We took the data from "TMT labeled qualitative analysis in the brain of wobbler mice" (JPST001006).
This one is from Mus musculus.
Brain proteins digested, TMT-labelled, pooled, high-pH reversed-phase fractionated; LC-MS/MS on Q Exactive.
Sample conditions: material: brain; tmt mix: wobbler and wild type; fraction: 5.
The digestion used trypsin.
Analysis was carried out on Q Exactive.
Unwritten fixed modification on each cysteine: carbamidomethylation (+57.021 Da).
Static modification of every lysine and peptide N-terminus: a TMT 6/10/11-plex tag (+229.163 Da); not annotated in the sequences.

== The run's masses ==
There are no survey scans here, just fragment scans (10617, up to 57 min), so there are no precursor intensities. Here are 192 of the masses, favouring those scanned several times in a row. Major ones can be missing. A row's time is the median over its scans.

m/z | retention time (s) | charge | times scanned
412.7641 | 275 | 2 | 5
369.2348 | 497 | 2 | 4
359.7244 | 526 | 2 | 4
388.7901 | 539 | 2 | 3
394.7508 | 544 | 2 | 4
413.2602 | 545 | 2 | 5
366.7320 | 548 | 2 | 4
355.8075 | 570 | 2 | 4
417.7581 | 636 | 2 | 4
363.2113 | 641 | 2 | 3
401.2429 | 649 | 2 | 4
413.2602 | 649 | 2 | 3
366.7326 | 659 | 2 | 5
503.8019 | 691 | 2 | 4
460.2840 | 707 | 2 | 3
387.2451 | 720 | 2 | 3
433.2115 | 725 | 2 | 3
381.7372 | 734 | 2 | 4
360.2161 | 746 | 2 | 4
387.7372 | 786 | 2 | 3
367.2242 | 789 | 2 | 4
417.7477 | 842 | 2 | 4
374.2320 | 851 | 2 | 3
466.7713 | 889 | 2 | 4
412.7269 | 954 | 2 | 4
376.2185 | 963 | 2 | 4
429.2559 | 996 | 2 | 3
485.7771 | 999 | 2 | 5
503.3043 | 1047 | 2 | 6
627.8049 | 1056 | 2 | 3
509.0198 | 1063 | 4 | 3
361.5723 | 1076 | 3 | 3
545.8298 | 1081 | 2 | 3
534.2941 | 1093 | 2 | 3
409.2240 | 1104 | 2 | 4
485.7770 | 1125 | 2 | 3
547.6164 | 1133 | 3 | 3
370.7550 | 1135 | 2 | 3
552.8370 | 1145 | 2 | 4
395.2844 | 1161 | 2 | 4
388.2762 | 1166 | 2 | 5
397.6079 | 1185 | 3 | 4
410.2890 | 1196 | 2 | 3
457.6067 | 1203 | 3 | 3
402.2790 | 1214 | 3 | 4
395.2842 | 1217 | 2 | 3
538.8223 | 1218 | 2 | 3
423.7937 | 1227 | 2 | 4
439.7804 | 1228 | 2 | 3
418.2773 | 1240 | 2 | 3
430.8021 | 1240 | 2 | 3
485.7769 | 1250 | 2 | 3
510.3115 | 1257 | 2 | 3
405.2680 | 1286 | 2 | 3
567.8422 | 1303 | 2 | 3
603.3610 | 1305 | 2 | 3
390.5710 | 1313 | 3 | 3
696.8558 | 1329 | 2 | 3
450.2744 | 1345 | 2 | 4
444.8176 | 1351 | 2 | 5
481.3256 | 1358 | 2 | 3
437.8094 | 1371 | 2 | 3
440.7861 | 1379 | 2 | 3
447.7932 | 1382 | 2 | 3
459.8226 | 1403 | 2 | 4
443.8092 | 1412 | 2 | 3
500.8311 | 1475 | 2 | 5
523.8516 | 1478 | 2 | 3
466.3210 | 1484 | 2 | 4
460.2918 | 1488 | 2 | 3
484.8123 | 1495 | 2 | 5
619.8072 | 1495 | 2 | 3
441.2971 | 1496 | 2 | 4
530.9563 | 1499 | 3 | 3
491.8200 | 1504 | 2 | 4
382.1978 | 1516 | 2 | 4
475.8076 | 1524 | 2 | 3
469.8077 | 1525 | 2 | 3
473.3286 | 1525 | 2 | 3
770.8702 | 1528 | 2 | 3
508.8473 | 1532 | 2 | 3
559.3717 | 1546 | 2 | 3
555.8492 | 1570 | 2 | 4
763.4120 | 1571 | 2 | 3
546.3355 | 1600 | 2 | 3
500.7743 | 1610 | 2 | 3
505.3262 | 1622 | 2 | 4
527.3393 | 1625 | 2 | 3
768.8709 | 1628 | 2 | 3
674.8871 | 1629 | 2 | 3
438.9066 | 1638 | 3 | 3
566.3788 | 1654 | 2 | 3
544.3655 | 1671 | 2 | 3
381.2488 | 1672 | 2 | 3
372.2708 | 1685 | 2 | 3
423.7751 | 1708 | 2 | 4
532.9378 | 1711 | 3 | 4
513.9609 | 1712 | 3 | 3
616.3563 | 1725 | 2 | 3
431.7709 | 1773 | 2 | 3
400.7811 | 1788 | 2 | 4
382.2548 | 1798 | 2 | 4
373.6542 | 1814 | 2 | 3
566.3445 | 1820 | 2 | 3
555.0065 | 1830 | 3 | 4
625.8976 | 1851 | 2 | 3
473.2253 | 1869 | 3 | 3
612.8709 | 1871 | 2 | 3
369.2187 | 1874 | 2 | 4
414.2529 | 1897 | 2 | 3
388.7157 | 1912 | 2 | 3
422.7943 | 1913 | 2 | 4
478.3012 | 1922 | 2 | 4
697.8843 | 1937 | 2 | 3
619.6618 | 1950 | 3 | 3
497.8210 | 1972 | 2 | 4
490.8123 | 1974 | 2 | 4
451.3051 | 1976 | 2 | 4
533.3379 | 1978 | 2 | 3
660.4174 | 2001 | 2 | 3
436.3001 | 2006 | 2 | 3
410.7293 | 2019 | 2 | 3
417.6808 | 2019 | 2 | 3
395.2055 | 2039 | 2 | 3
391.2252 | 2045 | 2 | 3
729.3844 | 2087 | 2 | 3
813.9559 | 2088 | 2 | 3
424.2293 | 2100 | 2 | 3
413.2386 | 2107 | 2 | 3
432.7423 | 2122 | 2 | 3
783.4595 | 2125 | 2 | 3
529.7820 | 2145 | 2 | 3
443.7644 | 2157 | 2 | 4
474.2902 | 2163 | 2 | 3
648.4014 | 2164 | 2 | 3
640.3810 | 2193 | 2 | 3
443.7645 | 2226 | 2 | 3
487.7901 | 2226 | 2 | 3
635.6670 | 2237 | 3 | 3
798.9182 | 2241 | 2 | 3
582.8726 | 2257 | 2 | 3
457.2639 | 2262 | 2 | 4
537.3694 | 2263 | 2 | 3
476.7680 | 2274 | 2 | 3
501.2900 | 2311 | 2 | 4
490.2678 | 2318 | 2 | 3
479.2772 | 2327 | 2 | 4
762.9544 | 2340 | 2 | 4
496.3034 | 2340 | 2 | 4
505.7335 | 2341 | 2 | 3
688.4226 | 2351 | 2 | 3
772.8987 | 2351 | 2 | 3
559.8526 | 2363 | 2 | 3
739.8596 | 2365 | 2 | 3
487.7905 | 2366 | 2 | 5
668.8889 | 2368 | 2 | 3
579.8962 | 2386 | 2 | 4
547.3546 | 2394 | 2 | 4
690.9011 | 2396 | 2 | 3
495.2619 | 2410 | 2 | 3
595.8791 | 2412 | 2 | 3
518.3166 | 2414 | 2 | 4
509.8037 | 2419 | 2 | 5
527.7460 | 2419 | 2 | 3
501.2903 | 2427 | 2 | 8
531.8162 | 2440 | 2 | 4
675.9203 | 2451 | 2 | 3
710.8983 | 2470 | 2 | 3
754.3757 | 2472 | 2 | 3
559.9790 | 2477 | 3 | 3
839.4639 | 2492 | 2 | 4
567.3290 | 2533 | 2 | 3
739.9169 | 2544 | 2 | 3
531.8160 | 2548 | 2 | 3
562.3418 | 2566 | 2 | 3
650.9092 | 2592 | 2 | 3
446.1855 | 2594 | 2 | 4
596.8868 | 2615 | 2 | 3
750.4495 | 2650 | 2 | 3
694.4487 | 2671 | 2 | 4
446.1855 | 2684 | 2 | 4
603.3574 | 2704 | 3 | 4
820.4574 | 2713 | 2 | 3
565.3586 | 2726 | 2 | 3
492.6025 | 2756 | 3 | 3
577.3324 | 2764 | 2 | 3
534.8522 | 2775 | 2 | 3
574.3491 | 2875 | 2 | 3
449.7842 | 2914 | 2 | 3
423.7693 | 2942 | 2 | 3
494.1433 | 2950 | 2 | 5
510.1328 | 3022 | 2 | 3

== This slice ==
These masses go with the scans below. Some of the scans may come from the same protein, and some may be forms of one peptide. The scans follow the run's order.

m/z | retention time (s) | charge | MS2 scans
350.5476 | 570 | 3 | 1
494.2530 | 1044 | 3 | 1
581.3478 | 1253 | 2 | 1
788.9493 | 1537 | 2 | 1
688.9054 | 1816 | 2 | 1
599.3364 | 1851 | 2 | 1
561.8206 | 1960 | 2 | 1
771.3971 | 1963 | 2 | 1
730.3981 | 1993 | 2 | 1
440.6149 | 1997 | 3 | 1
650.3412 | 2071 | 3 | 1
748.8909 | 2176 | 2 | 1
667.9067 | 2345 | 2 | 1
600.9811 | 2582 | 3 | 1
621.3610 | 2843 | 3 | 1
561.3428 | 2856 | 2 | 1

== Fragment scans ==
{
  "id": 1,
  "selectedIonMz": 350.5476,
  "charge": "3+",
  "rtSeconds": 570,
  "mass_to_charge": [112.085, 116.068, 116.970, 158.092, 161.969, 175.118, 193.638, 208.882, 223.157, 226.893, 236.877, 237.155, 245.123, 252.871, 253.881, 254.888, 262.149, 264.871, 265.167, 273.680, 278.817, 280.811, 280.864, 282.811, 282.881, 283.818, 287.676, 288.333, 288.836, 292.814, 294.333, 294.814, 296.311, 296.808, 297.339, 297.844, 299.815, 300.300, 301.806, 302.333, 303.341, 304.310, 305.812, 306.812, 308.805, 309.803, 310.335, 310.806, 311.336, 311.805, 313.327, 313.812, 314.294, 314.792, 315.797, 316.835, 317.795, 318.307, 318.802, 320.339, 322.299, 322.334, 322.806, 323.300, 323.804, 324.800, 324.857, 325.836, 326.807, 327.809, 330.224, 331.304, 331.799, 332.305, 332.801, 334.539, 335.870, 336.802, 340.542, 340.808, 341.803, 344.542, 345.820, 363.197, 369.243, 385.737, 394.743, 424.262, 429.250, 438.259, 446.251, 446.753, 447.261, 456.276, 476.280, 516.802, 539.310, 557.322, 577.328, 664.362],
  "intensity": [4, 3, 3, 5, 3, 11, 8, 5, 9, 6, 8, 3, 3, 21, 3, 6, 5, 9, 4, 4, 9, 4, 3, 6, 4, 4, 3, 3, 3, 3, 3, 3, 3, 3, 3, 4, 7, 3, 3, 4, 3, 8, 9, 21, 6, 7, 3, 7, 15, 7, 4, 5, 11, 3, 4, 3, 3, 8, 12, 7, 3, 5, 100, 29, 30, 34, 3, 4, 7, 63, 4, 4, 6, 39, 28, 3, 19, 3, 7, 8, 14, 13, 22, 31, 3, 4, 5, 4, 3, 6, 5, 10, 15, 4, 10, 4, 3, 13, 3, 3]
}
Possible identities:
1. RSTITSR: 0.85
2. RSTLTSR: 0.05
Leucine and isoleucine cannot be told apart here.
Protein: Histone H2B type 1-C/E/G (H2bc4, Q6ZWY9) (or a close relative)
Interpreted peaks (best match):
363.197	y3+
344.542	parent-H2O+++
557.322	b3-NH3+
175.118	y1+
476.280	y4+
193.638	b1++
438.259	b6++
262.149	y2+
158.092	y1-NH3+
394.743	b5++
385.737	b5-H2O++
112.085	immonium R-NH3
456.276	b2-NH3+
429.250	b6-H2O++
577.328	y5+
664.362	y6+
237.155	b2++
287.676	b3++
245.123	y2-NH3+

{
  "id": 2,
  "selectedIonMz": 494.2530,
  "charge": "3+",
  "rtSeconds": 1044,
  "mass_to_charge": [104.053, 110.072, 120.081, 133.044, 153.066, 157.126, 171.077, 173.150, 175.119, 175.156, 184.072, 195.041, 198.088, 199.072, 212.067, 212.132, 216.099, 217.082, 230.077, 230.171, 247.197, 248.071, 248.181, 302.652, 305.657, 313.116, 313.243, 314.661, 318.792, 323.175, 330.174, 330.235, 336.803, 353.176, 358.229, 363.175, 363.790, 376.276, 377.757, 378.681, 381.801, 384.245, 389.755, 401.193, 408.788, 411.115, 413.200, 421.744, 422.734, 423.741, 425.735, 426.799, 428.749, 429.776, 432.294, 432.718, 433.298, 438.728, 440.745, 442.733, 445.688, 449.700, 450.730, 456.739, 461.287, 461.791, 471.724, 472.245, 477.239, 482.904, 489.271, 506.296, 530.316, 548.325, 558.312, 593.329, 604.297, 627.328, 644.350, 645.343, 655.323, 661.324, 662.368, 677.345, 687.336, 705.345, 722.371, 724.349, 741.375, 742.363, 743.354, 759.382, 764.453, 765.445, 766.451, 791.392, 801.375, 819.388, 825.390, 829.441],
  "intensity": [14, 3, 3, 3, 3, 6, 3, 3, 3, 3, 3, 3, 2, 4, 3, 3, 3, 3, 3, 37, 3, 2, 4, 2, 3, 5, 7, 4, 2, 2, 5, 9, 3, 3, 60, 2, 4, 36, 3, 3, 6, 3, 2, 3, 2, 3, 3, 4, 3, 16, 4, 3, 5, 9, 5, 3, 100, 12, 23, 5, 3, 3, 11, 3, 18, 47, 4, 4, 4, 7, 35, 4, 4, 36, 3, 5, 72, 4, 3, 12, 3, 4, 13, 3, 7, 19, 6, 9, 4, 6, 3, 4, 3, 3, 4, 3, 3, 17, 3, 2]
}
Possible identities:
1. QMDTNNDGK: 0.99
Protein: Neuron-specific calcium-binding protein hippocalcin (Hpca, P84075) (or a close relative)
Interpreted peaks:
433.298	y2+
604.297	b3+
358.229	b1+
230.171	cleaved tag
548.325	y3+
376.276	y1+
489.271	b2+
705.345	b4+
819.388	b5+
104.053	immonium M
662.368	y4+
645.343	y4-NH3+
330.235	a1+
687.336	b4-H2O+
472.245	b2-NH3+
759.382	y5-NH3+
199.072	internal DT-H2O
530.316	y3-H2O+
217.082	internal DT
801.375	b5-H2O+
677.345	a4+
791.392	a5+
216.099	internal TN
230.077	internal ND
323.175	y4-NH3++
198.088	internal TN-H2O

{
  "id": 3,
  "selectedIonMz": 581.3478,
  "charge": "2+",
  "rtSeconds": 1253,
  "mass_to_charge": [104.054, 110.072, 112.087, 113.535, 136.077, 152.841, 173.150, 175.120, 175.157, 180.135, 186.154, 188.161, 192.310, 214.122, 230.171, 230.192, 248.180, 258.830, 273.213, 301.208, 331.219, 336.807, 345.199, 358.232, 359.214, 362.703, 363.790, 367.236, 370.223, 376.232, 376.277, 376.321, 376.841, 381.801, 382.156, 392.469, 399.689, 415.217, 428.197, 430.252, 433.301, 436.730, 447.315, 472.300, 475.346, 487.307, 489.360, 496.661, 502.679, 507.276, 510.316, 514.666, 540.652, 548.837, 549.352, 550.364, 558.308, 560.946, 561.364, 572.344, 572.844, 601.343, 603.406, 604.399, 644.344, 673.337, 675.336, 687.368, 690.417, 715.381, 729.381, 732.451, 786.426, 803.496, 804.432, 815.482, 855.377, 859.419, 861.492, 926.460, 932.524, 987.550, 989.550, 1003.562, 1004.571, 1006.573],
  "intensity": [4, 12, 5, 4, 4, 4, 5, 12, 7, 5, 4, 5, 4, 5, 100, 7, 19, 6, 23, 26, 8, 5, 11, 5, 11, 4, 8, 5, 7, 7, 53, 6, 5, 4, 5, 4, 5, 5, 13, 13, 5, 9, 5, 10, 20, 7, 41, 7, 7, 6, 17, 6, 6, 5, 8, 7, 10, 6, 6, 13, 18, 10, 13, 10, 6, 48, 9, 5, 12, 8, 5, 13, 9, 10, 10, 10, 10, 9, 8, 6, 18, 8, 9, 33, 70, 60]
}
Possible identities:
1. AEDVAAK: 0.65
2. other: 0.35
Protein: Gap junction gamma-2 protein (Gjc2, Q8BQU6), if the peptide is right
Interpreted peaks:
230.171	cleaved tag
376.277	y1+
301.208	b1+
273.213	a1+
572.844	parent-NH3++
732.451	y5+
430.252	b2+
572.344	parent-H2O++
786.426	b6+
861.492	y6+
715.381	b5+
644.344	b4+
447.315	y2+

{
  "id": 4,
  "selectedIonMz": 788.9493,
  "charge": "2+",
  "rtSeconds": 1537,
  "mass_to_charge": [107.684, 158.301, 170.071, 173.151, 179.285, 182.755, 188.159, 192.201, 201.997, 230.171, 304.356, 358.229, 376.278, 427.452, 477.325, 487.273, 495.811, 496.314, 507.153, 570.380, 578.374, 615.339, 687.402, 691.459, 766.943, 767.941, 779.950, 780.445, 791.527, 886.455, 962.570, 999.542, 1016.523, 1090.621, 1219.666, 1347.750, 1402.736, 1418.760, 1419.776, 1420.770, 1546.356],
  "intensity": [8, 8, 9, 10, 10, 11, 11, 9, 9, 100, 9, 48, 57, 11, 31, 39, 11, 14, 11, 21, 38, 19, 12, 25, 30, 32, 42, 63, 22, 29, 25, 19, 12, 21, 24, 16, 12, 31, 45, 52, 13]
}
Possible identities:
1. QEQGDVLTTK: 0.99
Protein: VPS10 domain-containing receptor SorCS2 (Sorcs2, Q9EPR5)
Interpreted peaks:
230.171	cleaved tag
780.445	parent-NH3++
376.278	y1+
358.229	b1+
779.950	parent-H2O++
487.273	b2+
578.374	y3+
477.325	y2+
886.455	b6+
691.459	y4+
962.570	y7+
1219.666	y9+
1090.621	y8+
999.542	b7+
615.339	b3+

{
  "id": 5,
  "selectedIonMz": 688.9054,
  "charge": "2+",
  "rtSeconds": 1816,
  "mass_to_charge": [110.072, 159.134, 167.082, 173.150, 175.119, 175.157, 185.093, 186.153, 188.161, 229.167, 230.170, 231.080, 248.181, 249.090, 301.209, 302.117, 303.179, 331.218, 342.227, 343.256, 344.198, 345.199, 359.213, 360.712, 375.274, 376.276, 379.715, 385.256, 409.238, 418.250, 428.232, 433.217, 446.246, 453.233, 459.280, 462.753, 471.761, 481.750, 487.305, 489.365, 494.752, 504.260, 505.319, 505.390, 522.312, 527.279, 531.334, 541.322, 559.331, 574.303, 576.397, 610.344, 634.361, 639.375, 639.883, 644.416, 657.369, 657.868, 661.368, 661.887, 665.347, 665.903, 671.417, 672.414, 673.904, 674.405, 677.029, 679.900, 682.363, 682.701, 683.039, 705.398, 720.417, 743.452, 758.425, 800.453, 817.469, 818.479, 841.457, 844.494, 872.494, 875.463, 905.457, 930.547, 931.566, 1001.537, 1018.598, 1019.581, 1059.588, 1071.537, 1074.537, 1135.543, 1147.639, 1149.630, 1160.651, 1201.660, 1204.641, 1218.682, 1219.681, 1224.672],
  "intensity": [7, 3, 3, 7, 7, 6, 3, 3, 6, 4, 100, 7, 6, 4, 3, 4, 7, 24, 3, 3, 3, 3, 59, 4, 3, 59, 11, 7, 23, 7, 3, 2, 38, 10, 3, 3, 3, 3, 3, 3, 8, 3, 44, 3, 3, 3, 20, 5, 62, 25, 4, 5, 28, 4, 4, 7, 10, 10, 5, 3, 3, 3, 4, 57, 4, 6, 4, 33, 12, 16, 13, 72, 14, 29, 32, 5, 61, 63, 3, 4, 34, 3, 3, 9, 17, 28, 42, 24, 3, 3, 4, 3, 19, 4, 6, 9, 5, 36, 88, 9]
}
Possible identities:
1. ESLIAEEK: 0.99
Protein: Phospholipid phosphatase-related protein type 1 (Plppr1, Q8BFZ2)
Interpreted peaks:
230.170	cleaved tag
705.398	y4+
818.479	y5+
559.331	b3+
376.276	y1+
359.213	b1+
672.414	b4+
505.319	y2+
1018.598	y7+
446.246	b2+
872.494	b6+
679.900	parent-H2O++
743.452	b5+
1001.537	b7+
634.361	y3+
331.218	a1+
531.334	a3+
931.566	y6+
418.250	a2+
644.416	a4+
541.322	b3-H2O+
844.494	a6+
487.305	y2-H2O+
428.232	b2-H2O+
344.198	y4-H2O++

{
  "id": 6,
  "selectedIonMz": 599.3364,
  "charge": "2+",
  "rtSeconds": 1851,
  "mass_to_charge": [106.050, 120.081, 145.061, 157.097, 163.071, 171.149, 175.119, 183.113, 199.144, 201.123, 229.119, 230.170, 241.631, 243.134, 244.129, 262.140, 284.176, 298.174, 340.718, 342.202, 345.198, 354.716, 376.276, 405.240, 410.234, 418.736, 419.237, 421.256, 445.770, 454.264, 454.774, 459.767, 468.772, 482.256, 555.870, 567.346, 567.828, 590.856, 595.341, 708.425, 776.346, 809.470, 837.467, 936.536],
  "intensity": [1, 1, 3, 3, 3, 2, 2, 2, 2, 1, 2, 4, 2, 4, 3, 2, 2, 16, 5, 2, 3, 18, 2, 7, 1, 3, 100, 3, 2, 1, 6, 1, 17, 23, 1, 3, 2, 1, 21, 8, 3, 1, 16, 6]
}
Possible identities:
1. DHIIEVVGS: 0.99
Protein: Synapsin-1 (Syn1, O88935)
Interpreted peaks:
419.237	b5++
482.256	b2+
595.341	b3+
354.716	b4++
468.772	b6++
837.467	b5+
708.425	b4+
936.536	b6+
243.134	internal IE
230.170	cleaved tag
145.061	y2-H2O+
244.129	y3-H2O+
157.097	internal VG
567.346	a3+
163.071	y2+
345.198	b1+
262.140	y3+
171.149	internal VV-CO
342.202	internal IEV
229.119	internal EV
199.144	internal VV
201.123	internal EV-CO
106.050	y1+
459.767	b6-H2O++
454.264	a2+
410.234	b5-H2O++
809.470	a5+

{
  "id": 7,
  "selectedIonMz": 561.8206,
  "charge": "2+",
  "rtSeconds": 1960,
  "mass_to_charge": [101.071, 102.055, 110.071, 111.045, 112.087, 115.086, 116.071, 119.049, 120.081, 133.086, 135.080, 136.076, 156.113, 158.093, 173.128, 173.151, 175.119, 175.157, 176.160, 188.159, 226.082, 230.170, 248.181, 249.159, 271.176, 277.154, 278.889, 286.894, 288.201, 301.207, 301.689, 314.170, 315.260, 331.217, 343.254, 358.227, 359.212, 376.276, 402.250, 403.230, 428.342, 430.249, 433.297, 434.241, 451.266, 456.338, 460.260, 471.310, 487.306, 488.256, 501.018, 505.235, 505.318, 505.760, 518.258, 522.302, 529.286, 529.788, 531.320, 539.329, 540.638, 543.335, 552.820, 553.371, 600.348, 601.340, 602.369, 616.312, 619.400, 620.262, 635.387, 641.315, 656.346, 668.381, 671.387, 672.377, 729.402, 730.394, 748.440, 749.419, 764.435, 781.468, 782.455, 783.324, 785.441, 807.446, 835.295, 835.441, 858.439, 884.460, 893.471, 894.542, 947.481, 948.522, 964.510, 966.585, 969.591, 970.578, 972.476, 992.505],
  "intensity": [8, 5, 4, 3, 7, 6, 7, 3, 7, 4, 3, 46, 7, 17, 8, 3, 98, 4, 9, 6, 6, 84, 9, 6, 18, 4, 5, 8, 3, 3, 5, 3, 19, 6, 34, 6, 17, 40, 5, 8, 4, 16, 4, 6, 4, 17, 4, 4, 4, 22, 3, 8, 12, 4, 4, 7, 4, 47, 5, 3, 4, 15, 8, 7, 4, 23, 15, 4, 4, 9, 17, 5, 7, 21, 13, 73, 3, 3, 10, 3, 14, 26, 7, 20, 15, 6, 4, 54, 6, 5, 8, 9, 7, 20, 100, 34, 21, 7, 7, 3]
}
Possible identities:
1. EELAYLR: 0.99
Protein: Keratin, type I cytoskeletal 16 (KRT16, P08779, Homo sapiens) (or a close relative), a common contaminant
Interpreted peaks:
175.119	y1+
230.170	cleaved tag
672.377	b4+
835.441	b5+
136.076	immonium Y
601.340	b3+
488.256	b2+
948.522	b6+
271.176	y2-NH3+
359.212	b1+
158.093	y1-NH3+
635.387	y5+
764.435	y6+
552.820	parent-H2O++
112.087	immonium R-NH3
522.302	y4+
807.446	a5+
331.217	a1+
434.241	y3-NH3+
102.055	immonium E
451.266	y3+
460.260	a2+
288.201	y2+
314.170	internal ELA
Probably mixed in: EALQNIYDQSDR, 3+, precursor 560.95. Ions: b2+ 430.249, y4+ 505.235, b3+ 543.335, y5+ 620.262, y6+ 783.324, b5+ 785.441

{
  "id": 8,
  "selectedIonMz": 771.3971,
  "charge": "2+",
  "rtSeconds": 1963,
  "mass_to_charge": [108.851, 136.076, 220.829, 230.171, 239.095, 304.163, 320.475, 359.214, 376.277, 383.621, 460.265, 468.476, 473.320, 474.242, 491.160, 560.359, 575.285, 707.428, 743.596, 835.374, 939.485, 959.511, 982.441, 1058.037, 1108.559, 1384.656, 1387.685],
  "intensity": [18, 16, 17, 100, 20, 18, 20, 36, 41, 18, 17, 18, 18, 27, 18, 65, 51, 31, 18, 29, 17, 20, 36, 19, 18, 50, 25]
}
Possible identities:
1. ETDMEFPSK: 0.99
Protein: E3 SUMO-protein ligase RanBP2 (Ranbp2, Q9ERU9)
Interpreted peaks:
230.171	cleaved tag
560.359	y3+
575.285	b3+
376.277	y1+
982.441	b6+
359.214	b1+
707.428	y4+
835.374	b5+
460.265	b2+

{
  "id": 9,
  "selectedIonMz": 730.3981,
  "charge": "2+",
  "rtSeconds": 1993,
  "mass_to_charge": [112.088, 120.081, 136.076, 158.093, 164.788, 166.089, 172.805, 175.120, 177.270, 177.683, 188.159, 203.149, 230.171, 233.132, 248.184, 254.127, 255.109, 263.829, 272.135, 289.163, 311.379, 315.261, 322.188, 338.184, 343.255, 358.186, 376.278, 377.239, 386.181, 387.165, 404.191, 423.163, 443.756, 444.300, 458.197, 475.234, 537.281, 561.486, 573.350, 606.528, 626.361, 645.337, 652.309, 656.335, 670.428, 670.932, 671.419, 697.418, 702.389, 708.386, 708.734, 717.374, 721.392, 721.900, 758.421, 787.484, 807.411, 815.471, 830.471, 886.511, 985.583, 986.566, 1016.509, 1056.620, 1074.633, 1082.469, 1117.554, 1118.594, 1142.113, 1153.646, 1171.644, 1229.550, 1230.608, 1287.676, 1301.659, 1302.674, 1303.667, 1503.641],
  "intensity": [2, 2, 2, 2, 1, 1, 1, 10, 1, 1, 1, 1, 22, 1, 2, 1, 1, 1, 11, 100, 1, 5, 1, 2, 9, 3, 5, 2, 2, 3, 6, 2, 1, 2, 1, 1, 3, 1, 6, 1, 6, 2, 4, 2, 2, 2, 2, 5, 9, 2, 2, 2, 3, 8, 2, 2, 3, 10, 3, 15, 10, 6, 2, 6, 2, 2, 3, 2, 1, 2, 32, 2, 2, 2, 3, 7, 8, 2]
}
Possible identities:
1. LTEELAVAN(+0.98)NR: 0.99
Protein: Protein RUFY3 (Rufy3, Q9D394)
Interpreted peaks:
289.163	y2+
1171.644	b9+
230.171	cleaved tag
886.511	b6+
272.135	y2-NH3+
175.120	y1+
985.583	b7+
815.471	b5+
702.389	b4+
343.255	b1+
721.900	parent-NH3++
1056.620	b8+
404.191	y3+
573.350	b3+
315.261	a1+
721.392	parent-H2O++
1117.554	y10+
387.165	y3-NH3+
158.093	y1-NH3+
444.300	b2+
758.421	y7+
386.181	y3-H2O+
1016.509	y9+
1153.646	b9-H2O+
112.088	immonium R-NH3
787.484	a5+
645.337	y6+
458.197	y4-NH3+
475.234	y4+

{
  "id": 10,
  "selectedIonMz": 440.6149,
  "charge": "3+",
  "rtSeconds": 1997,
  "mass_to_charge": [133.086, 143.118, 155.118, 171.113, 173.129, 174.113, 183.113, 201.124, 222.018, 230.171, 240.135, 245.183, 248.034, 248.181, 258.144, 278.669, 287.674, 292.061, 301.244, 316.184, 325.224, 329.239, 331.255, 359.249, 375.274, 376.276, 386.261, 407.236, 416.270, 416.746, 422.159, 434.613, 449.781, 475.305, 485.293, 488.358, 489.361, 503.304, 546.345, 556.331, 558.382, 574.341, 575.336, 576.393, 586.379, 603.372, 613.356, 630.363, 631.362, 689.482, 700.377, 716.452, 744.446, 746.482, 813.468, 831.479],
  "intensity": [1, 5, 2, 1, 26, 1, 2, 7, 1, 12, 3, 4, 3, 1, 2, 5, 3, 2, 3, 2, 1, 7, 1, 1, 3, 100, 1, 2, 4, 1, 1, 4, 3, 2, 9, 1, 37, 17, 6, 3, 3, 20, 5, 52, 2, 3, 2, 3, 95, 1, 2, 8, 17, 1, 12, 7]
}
Possible identities:
1. VSSAGLSLK: 0.99
Protein: Alpha-internexin (Ina, P46660)
Interpreted peaks:
376.276	y1+
631.362	b5+
576.393	y3+
489.361	y2+
173.129	internal LS-CO
574.341	b4+
503.304	b3+
744.446	b6+
230.171	cleaved tag
813.468	b7-H2O+
485.293	b3-H2O+
716.452	a6+
329.239	b1+
201.124	internal LS
831.479	b7+
546.345	a4+
143.118	internal GL-CO
434.613	parent-H2O+++
245.183	y2++
416.270	b2+
558.382	y3-H2O+
301.244	a1+
240.135	internal GLS-H2O
556.331	b4-H2O+
258.144	internal GLS
183.113	internal LS-H2O
613.356	b5-H2O+
475.305	a3+
359.249	y1-NH3+
171.113	internal GL
689.482	y4+

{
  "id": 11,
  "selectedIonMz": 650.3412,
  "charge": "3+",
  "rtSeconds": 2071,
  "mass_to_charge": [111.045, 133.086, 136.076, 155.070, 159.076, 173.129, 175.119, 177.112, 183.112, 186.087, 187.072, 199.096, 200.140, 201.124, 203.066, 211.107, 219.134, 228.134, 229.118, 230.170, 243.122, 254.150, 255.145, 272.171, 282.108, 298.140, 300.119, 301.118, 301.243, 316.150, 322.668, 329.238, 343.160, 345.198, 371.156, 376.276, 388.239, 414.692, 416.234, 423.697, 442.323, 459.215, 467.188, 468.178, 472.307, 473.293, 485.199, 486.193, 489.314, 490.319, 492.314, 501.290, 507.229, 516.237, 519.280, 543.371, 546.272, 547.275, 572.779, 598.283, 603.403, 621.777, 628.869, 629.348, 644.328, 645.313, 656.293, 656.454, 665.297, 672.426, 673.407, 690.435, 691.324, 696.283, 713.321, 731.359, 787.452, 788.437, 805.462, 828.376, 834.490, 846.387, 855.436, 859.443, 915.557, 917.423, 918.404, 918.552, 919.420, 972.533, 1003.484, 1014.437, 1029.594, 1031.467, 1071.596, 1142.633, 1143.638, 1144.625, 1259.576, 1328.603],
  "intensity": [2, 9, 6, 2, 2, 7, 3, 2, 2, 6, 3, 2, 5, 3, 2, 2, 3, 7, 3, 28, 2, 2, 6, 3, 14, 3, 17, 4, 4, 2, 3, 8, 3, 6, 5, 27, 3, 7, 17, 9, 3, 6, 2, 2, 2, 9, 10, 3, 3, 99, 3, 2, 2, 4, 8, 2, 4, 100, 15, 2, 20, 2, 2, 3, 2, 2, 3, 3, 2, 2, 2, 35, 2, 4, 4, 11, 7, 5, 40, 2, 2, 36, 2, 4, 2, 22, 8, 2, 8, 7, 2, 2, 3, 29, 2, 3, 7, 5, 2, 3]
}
Possible identities:
1. DAMPSDANLN(+0.98)SINK: 0.99
Protein: Protein phosphatase 3 catalytic subunit alpha (Ppp3ca, P63328)
Interpreted peaks:
547.275	b3+
490.319	y2+
805.462	y5+
846.387	b6+
690.435	y4+
1031.467	b8+
230.170	cleaved tag
376.276	y1+
917.423	b7+
603.403	y3+
416.234	b2+
300.119	internal PSD
282.108	internal PSD-H2O
731.359	b5+
485.199	internal PSDAN
473.293	y2-NH3+
519.280	a3+
228.134	internal NL
787.452	y5-H2O+
173.129	internal SI-CO
345.198	b1+
186.087	internal AN
371.156	internal PSDA
788.437	y5-NH3+
200.140	internal NL-CO
229.118	internal LN(+0.98)
1328.603	b11-H2O+
298.140	internal LN(+0.98)S-H2O
201.124	internal SI
187.072	internal DA
388.239	a2+
343.160	internal NLN(+0.98)
644.328	b4+
673.407	y4-NH3+
159.076	internal DA-CO
316.150	internal LN(+0.98)S
918.552	y6+
598.283	internal PSDANL
183.112	internal SI-H2O
1259.576	b10+
203.066	internal SD
672.426	y4-H2O+
828.376	b6-H2O+
1014.437	b8-NH3+
472.307	y2-H2O+

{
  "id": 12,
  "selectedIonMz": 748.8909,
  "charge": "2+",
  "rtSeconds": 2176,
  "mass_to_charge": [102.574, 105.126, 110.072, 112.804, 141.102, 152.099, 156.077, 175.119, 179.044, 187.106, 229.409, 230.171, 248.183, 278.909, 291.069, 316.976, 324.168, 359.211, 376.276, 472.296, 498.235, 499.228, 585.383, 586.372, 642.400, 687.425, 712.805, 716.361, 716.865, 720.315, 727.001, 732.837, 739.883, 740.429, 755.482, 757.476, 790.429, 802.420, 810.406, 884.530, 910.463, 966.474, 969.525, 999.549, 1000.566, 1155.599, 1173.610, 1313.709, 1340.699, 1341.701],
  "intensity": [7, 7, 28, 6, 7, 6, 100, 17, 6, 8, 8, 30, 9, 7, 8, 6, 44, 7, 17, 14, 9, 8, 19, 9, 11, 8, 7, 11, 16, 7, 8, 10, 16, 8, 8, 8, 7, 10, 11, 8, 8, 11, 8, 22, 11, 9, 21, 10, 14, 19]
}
Possible identities:
1. ELLGLEDSSPAH: 0.99
Protein: PiggyBac transposable element-derived protein 5 (Pgbd5, D3YZI9)
Interpreted peaks:
156.077	y1+
324.168	y3+
230.171	cleaved tag
110.072	immonium H
999.549	b7+
1173.610	b9+
585.383	b3+
1341.701	b11+
739.883	parent-H2O++
472.296	b2+
642.400	b4+
1313.709	a11+
1155.599	b9-H2O+
498.235	y5+
755.482	b5+
884.530	b6+
359.211	b1+

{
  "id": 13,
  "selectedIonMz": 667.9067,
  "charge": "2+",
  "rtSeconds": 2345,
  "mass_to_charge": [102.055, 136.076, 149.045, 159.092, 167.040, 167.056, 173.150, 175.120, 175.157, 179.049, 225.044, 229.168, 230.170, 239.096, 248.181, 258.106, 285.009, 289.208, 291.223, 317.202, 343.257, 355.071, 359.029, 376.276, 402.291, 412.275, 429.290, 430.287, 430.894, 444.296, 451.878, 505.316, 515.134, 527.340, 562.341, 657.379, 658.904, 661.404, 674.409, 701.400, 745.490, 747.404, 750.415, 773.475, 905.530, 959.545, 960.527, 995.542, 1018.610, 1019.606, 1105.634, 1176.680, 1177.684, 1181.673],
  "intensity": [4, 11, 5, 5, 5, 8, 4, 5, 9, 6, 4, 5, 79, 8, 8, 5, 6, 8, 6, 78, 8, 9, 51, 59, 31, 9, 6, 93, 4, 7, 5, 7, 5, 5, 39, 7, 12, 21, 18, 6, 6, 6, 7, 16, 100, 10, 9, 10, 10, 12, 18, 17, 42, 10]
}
Possible identities:
1. SLPFVGEK: 0.99
Protein: Protein phosphatase 3 catalytic subunit alpha (Ppp3ca, P63328) (or a close relative)
Interpreted peaks:
905.530	y6+
430.287	b2+
230.170	cleaved tag
317.202	b1+
376.276	y1+
562.341	y3+
402.291	a2+
661.404	y4+
674.409	b4+
773.475	b5+
658.904	parent-H2O++
1019.606	y7+ isotope
1018.610	y7+
959.545	b7+
412.275	b2-H2O+
289.208	a1+
505.316	y2+
527.340	b3+
102.055	immonium E

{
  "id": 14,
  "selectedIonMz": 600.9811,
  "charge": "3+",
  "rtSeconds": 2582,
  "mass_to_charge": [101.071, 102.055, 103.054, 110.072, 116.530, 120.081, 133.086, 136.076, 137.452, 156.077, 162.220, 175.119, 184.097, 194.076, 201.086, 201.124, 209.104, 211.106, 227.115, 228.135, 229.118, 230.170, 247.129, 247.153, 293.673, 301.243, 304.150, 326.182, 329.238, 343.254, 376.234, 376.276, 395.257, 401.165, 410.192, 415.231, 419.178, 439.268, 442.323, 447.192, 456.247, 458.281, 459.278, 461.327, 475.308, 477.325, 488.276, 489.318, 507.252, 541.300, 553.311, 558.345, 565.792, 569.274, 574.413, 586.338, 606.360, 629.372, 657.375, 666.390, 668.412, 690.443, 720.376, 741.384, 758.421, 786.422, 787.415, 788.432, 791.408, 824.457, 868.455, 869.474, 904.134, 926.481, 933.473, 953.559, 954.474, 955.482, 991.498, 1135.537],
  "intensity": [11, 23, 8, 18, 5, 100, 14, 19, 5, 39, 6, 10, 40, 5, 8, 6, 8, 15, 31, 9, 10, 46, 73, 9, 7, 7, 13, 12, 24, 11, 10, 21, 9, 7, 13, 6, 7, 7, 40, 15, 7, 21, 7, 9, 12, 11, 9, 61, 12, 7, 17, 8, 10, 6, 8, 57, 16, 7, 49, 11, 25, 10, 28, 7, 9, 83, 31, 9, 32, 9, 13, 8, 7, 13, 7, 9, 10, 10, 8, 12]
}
Possible identities:
1. VEQAEFSDLNLVAH: 0.99
Protein: Synapsin-1 (Syn1, O88935)
Interpreted peaks:
120.081	immonium F
786.422	b5+
586.338	b3+
657.375	b4+
230.170	cleaved tag
156.077	y1+
227.115	y2+
329.238	b1+
102.055	immonium E
458.281	b2+
110.072	immonium H
553.311	y5+
868.455	y8+
326.182	y3+
1135.537	b8+
666.390	y6+
101.071	immonium Q
758.421	a5+
558.345	a3+
209.104	y2-H2O+
439.268	y4+
456.247	internal DLNL
933.473	b6+
301.243	a1+

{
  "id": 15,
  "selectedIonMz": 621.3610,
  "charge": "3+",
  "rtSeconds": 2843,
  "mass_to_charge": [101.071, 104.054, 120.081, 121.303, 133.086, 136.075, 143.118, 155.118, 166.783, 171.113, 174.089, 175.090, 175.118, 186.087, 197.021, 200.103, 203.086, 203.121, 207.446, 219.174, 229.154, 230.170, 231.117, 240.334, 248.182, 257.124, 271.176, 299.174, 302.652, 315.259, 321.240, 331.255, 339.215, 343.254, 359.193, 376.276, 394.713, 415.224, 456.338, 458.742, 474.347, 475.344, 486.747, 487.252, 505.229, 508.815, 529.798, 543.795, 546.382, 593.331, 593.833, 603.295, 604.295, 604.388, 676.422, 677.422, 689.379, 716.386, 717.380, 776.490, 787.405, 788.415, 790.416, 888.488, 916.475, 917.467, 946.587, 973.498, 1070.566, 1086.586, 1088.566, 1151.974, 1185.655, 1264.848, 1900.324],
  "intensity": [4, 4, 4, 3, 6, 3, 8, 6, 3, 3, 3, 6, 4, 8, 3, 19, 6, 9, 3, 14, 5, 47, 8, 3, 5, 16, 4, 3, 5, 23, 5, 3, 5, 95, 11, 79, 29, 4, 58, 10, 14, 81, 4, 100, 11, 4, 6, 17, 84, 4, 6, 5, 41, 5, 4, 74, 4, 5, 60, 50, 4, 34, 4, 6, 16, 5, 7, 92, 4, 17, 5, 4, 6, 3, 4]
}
Possible identities:
1. CDVIAQGIVMAVK: 0.99
Protein: Succinate--CoA ligase [ADP-forming] subunit beta, mitochondrial (Sucla2, Q9Z2I9)
Interpreted peaks:
973.498	b7+
546.382	y3+
475.344	y2+
376.276	y1+
677.422	y4+
717.380	b4+
776.490	y5+
230.170	cleaved tag
604.295	b3+
788.415	b5+
200.103	internal AQ
1086.586	b8+
257.124	internal AQG
916.475	b6+
505.229	b2+
203.121	internal VM-CO
143.118	internal GI-CO
186.087	internal QG
231.117	internal VM
1185.655	b9+
175.090	internal MA-CO
203.086	internal MA
339.215	y4++
101.071	immonium Q
104.054	immonium M
299.174	internal QGI
171.113	internal GI

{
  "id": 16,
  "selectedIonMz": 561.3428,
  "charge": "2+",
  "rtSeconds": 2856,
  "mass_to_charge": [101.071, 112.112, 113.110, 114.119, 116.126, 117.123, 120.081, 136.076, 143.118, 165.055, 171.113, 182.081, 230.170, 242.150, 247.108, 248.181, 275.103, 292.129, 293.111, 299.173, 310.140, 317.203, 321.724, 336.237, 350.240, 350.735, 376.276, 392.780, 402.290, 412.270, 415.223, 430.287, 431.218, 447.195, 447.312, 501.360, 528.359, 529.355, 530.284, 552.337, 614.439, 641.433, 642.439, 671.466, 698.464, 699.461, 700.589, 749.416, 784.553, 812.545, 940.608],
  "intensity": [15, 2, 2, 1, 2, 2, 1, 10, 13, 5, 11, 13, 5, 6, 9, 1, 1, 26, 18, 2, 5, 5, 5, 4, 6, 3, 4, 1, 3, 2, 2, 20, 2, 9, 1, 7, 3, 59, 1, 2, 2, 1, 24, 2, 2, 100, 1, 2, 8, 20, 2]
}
Possible identities:
1. SLVIGLQY: 0.99
Protein: Synapsin-1 (Syn1, O88935) (or a close relative)
Interpreted peaks:
699.461	b5+
529.355	b3+
292.129	y2-H2O+
642.439	b4+
430.287	b2+
812.545	b6+
293.111	y2-NH3+
101.071	immonium Q
143.118	internal IG-CO
182.081	y1+
171.113	internal IG
136.076	immonium Y
784.553	a6+
501.360	a3+
242.150	internal LQ
310.140	y2+
317.203	b1+
230.170	cleaved tag
402.290	a2+
940.608	b7+
299.173	internal GLQ
552.337	parent-H2O++
671.466	a5+

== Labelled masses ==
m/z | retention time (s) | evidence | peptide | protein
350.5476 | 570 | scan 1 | RSTITSR | H2bc4 (or a close relative)
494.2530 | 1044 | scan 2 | QMDTNNDGK | Hpca (or a close relative)
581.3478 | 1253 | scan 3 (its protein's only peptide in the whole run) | AEDVAAK (uncertain) | Gjc2, if the peptide is right (rests on one peptide)
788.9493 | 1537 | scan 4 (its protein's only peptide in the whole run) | QEQGDVLTTK | Sorcs2 (rests on one peptide)
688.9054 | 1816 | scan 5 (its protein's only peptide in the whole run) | ESLIAEEK | Plppr1 (rests on one peptide)
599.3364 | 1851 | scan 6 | DHIIEVVGS | Syn1
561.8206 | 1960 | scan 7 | EELAYLR | KRT16 of Homo sapiens (or a close relative), a contaminant
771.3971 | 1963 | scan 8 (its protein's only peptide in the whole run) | ETDMEFPSK | Ranbp2 (rests on one peptide)
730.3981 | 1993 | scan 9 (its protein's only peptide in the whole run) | LTEELAVAN(+0.98)NR | Rufy3 (rests on one peptide)
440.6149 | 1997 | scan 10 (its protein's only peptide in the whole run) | VSSAGLSLK | Ina (rests on one peptide)
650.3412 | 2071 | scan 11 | DAMPSDANLN(+0.98)SINK | Ppp3ca
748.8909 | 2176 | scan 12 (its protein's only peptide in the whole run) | ELLGLEDSSPAH | Pgbd5 (rests on one peptide)
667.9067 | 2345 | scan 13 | SLPFVGEK | Ppp3ca (or a close relative)
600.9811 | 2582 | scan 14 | VEQAEFSDLNLVAH | Syn1
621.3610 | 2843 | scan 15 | CDVIAQGIVMAVK | Sucla2
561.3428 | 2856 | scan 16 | SLVIGLQY | Syn1 (or a close relative)

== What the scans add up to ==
- Scans 6, 14 and 16: 3 peptides of Synapsin-1 (Syn1, O88935). These scans cover residues 143-156, 200-207 and 382-390 of its 706 residues. 1 of the peptides could also come from a close relative.
- Scans 11 and 13: 2 peptides of Protein phosphatase 3 catalytic subunit alpha (Ppp3ca, P63328). These scans cover residues 353-360 and 488-501 of its 521 residues. 1 of the peptides could also come from a close relative.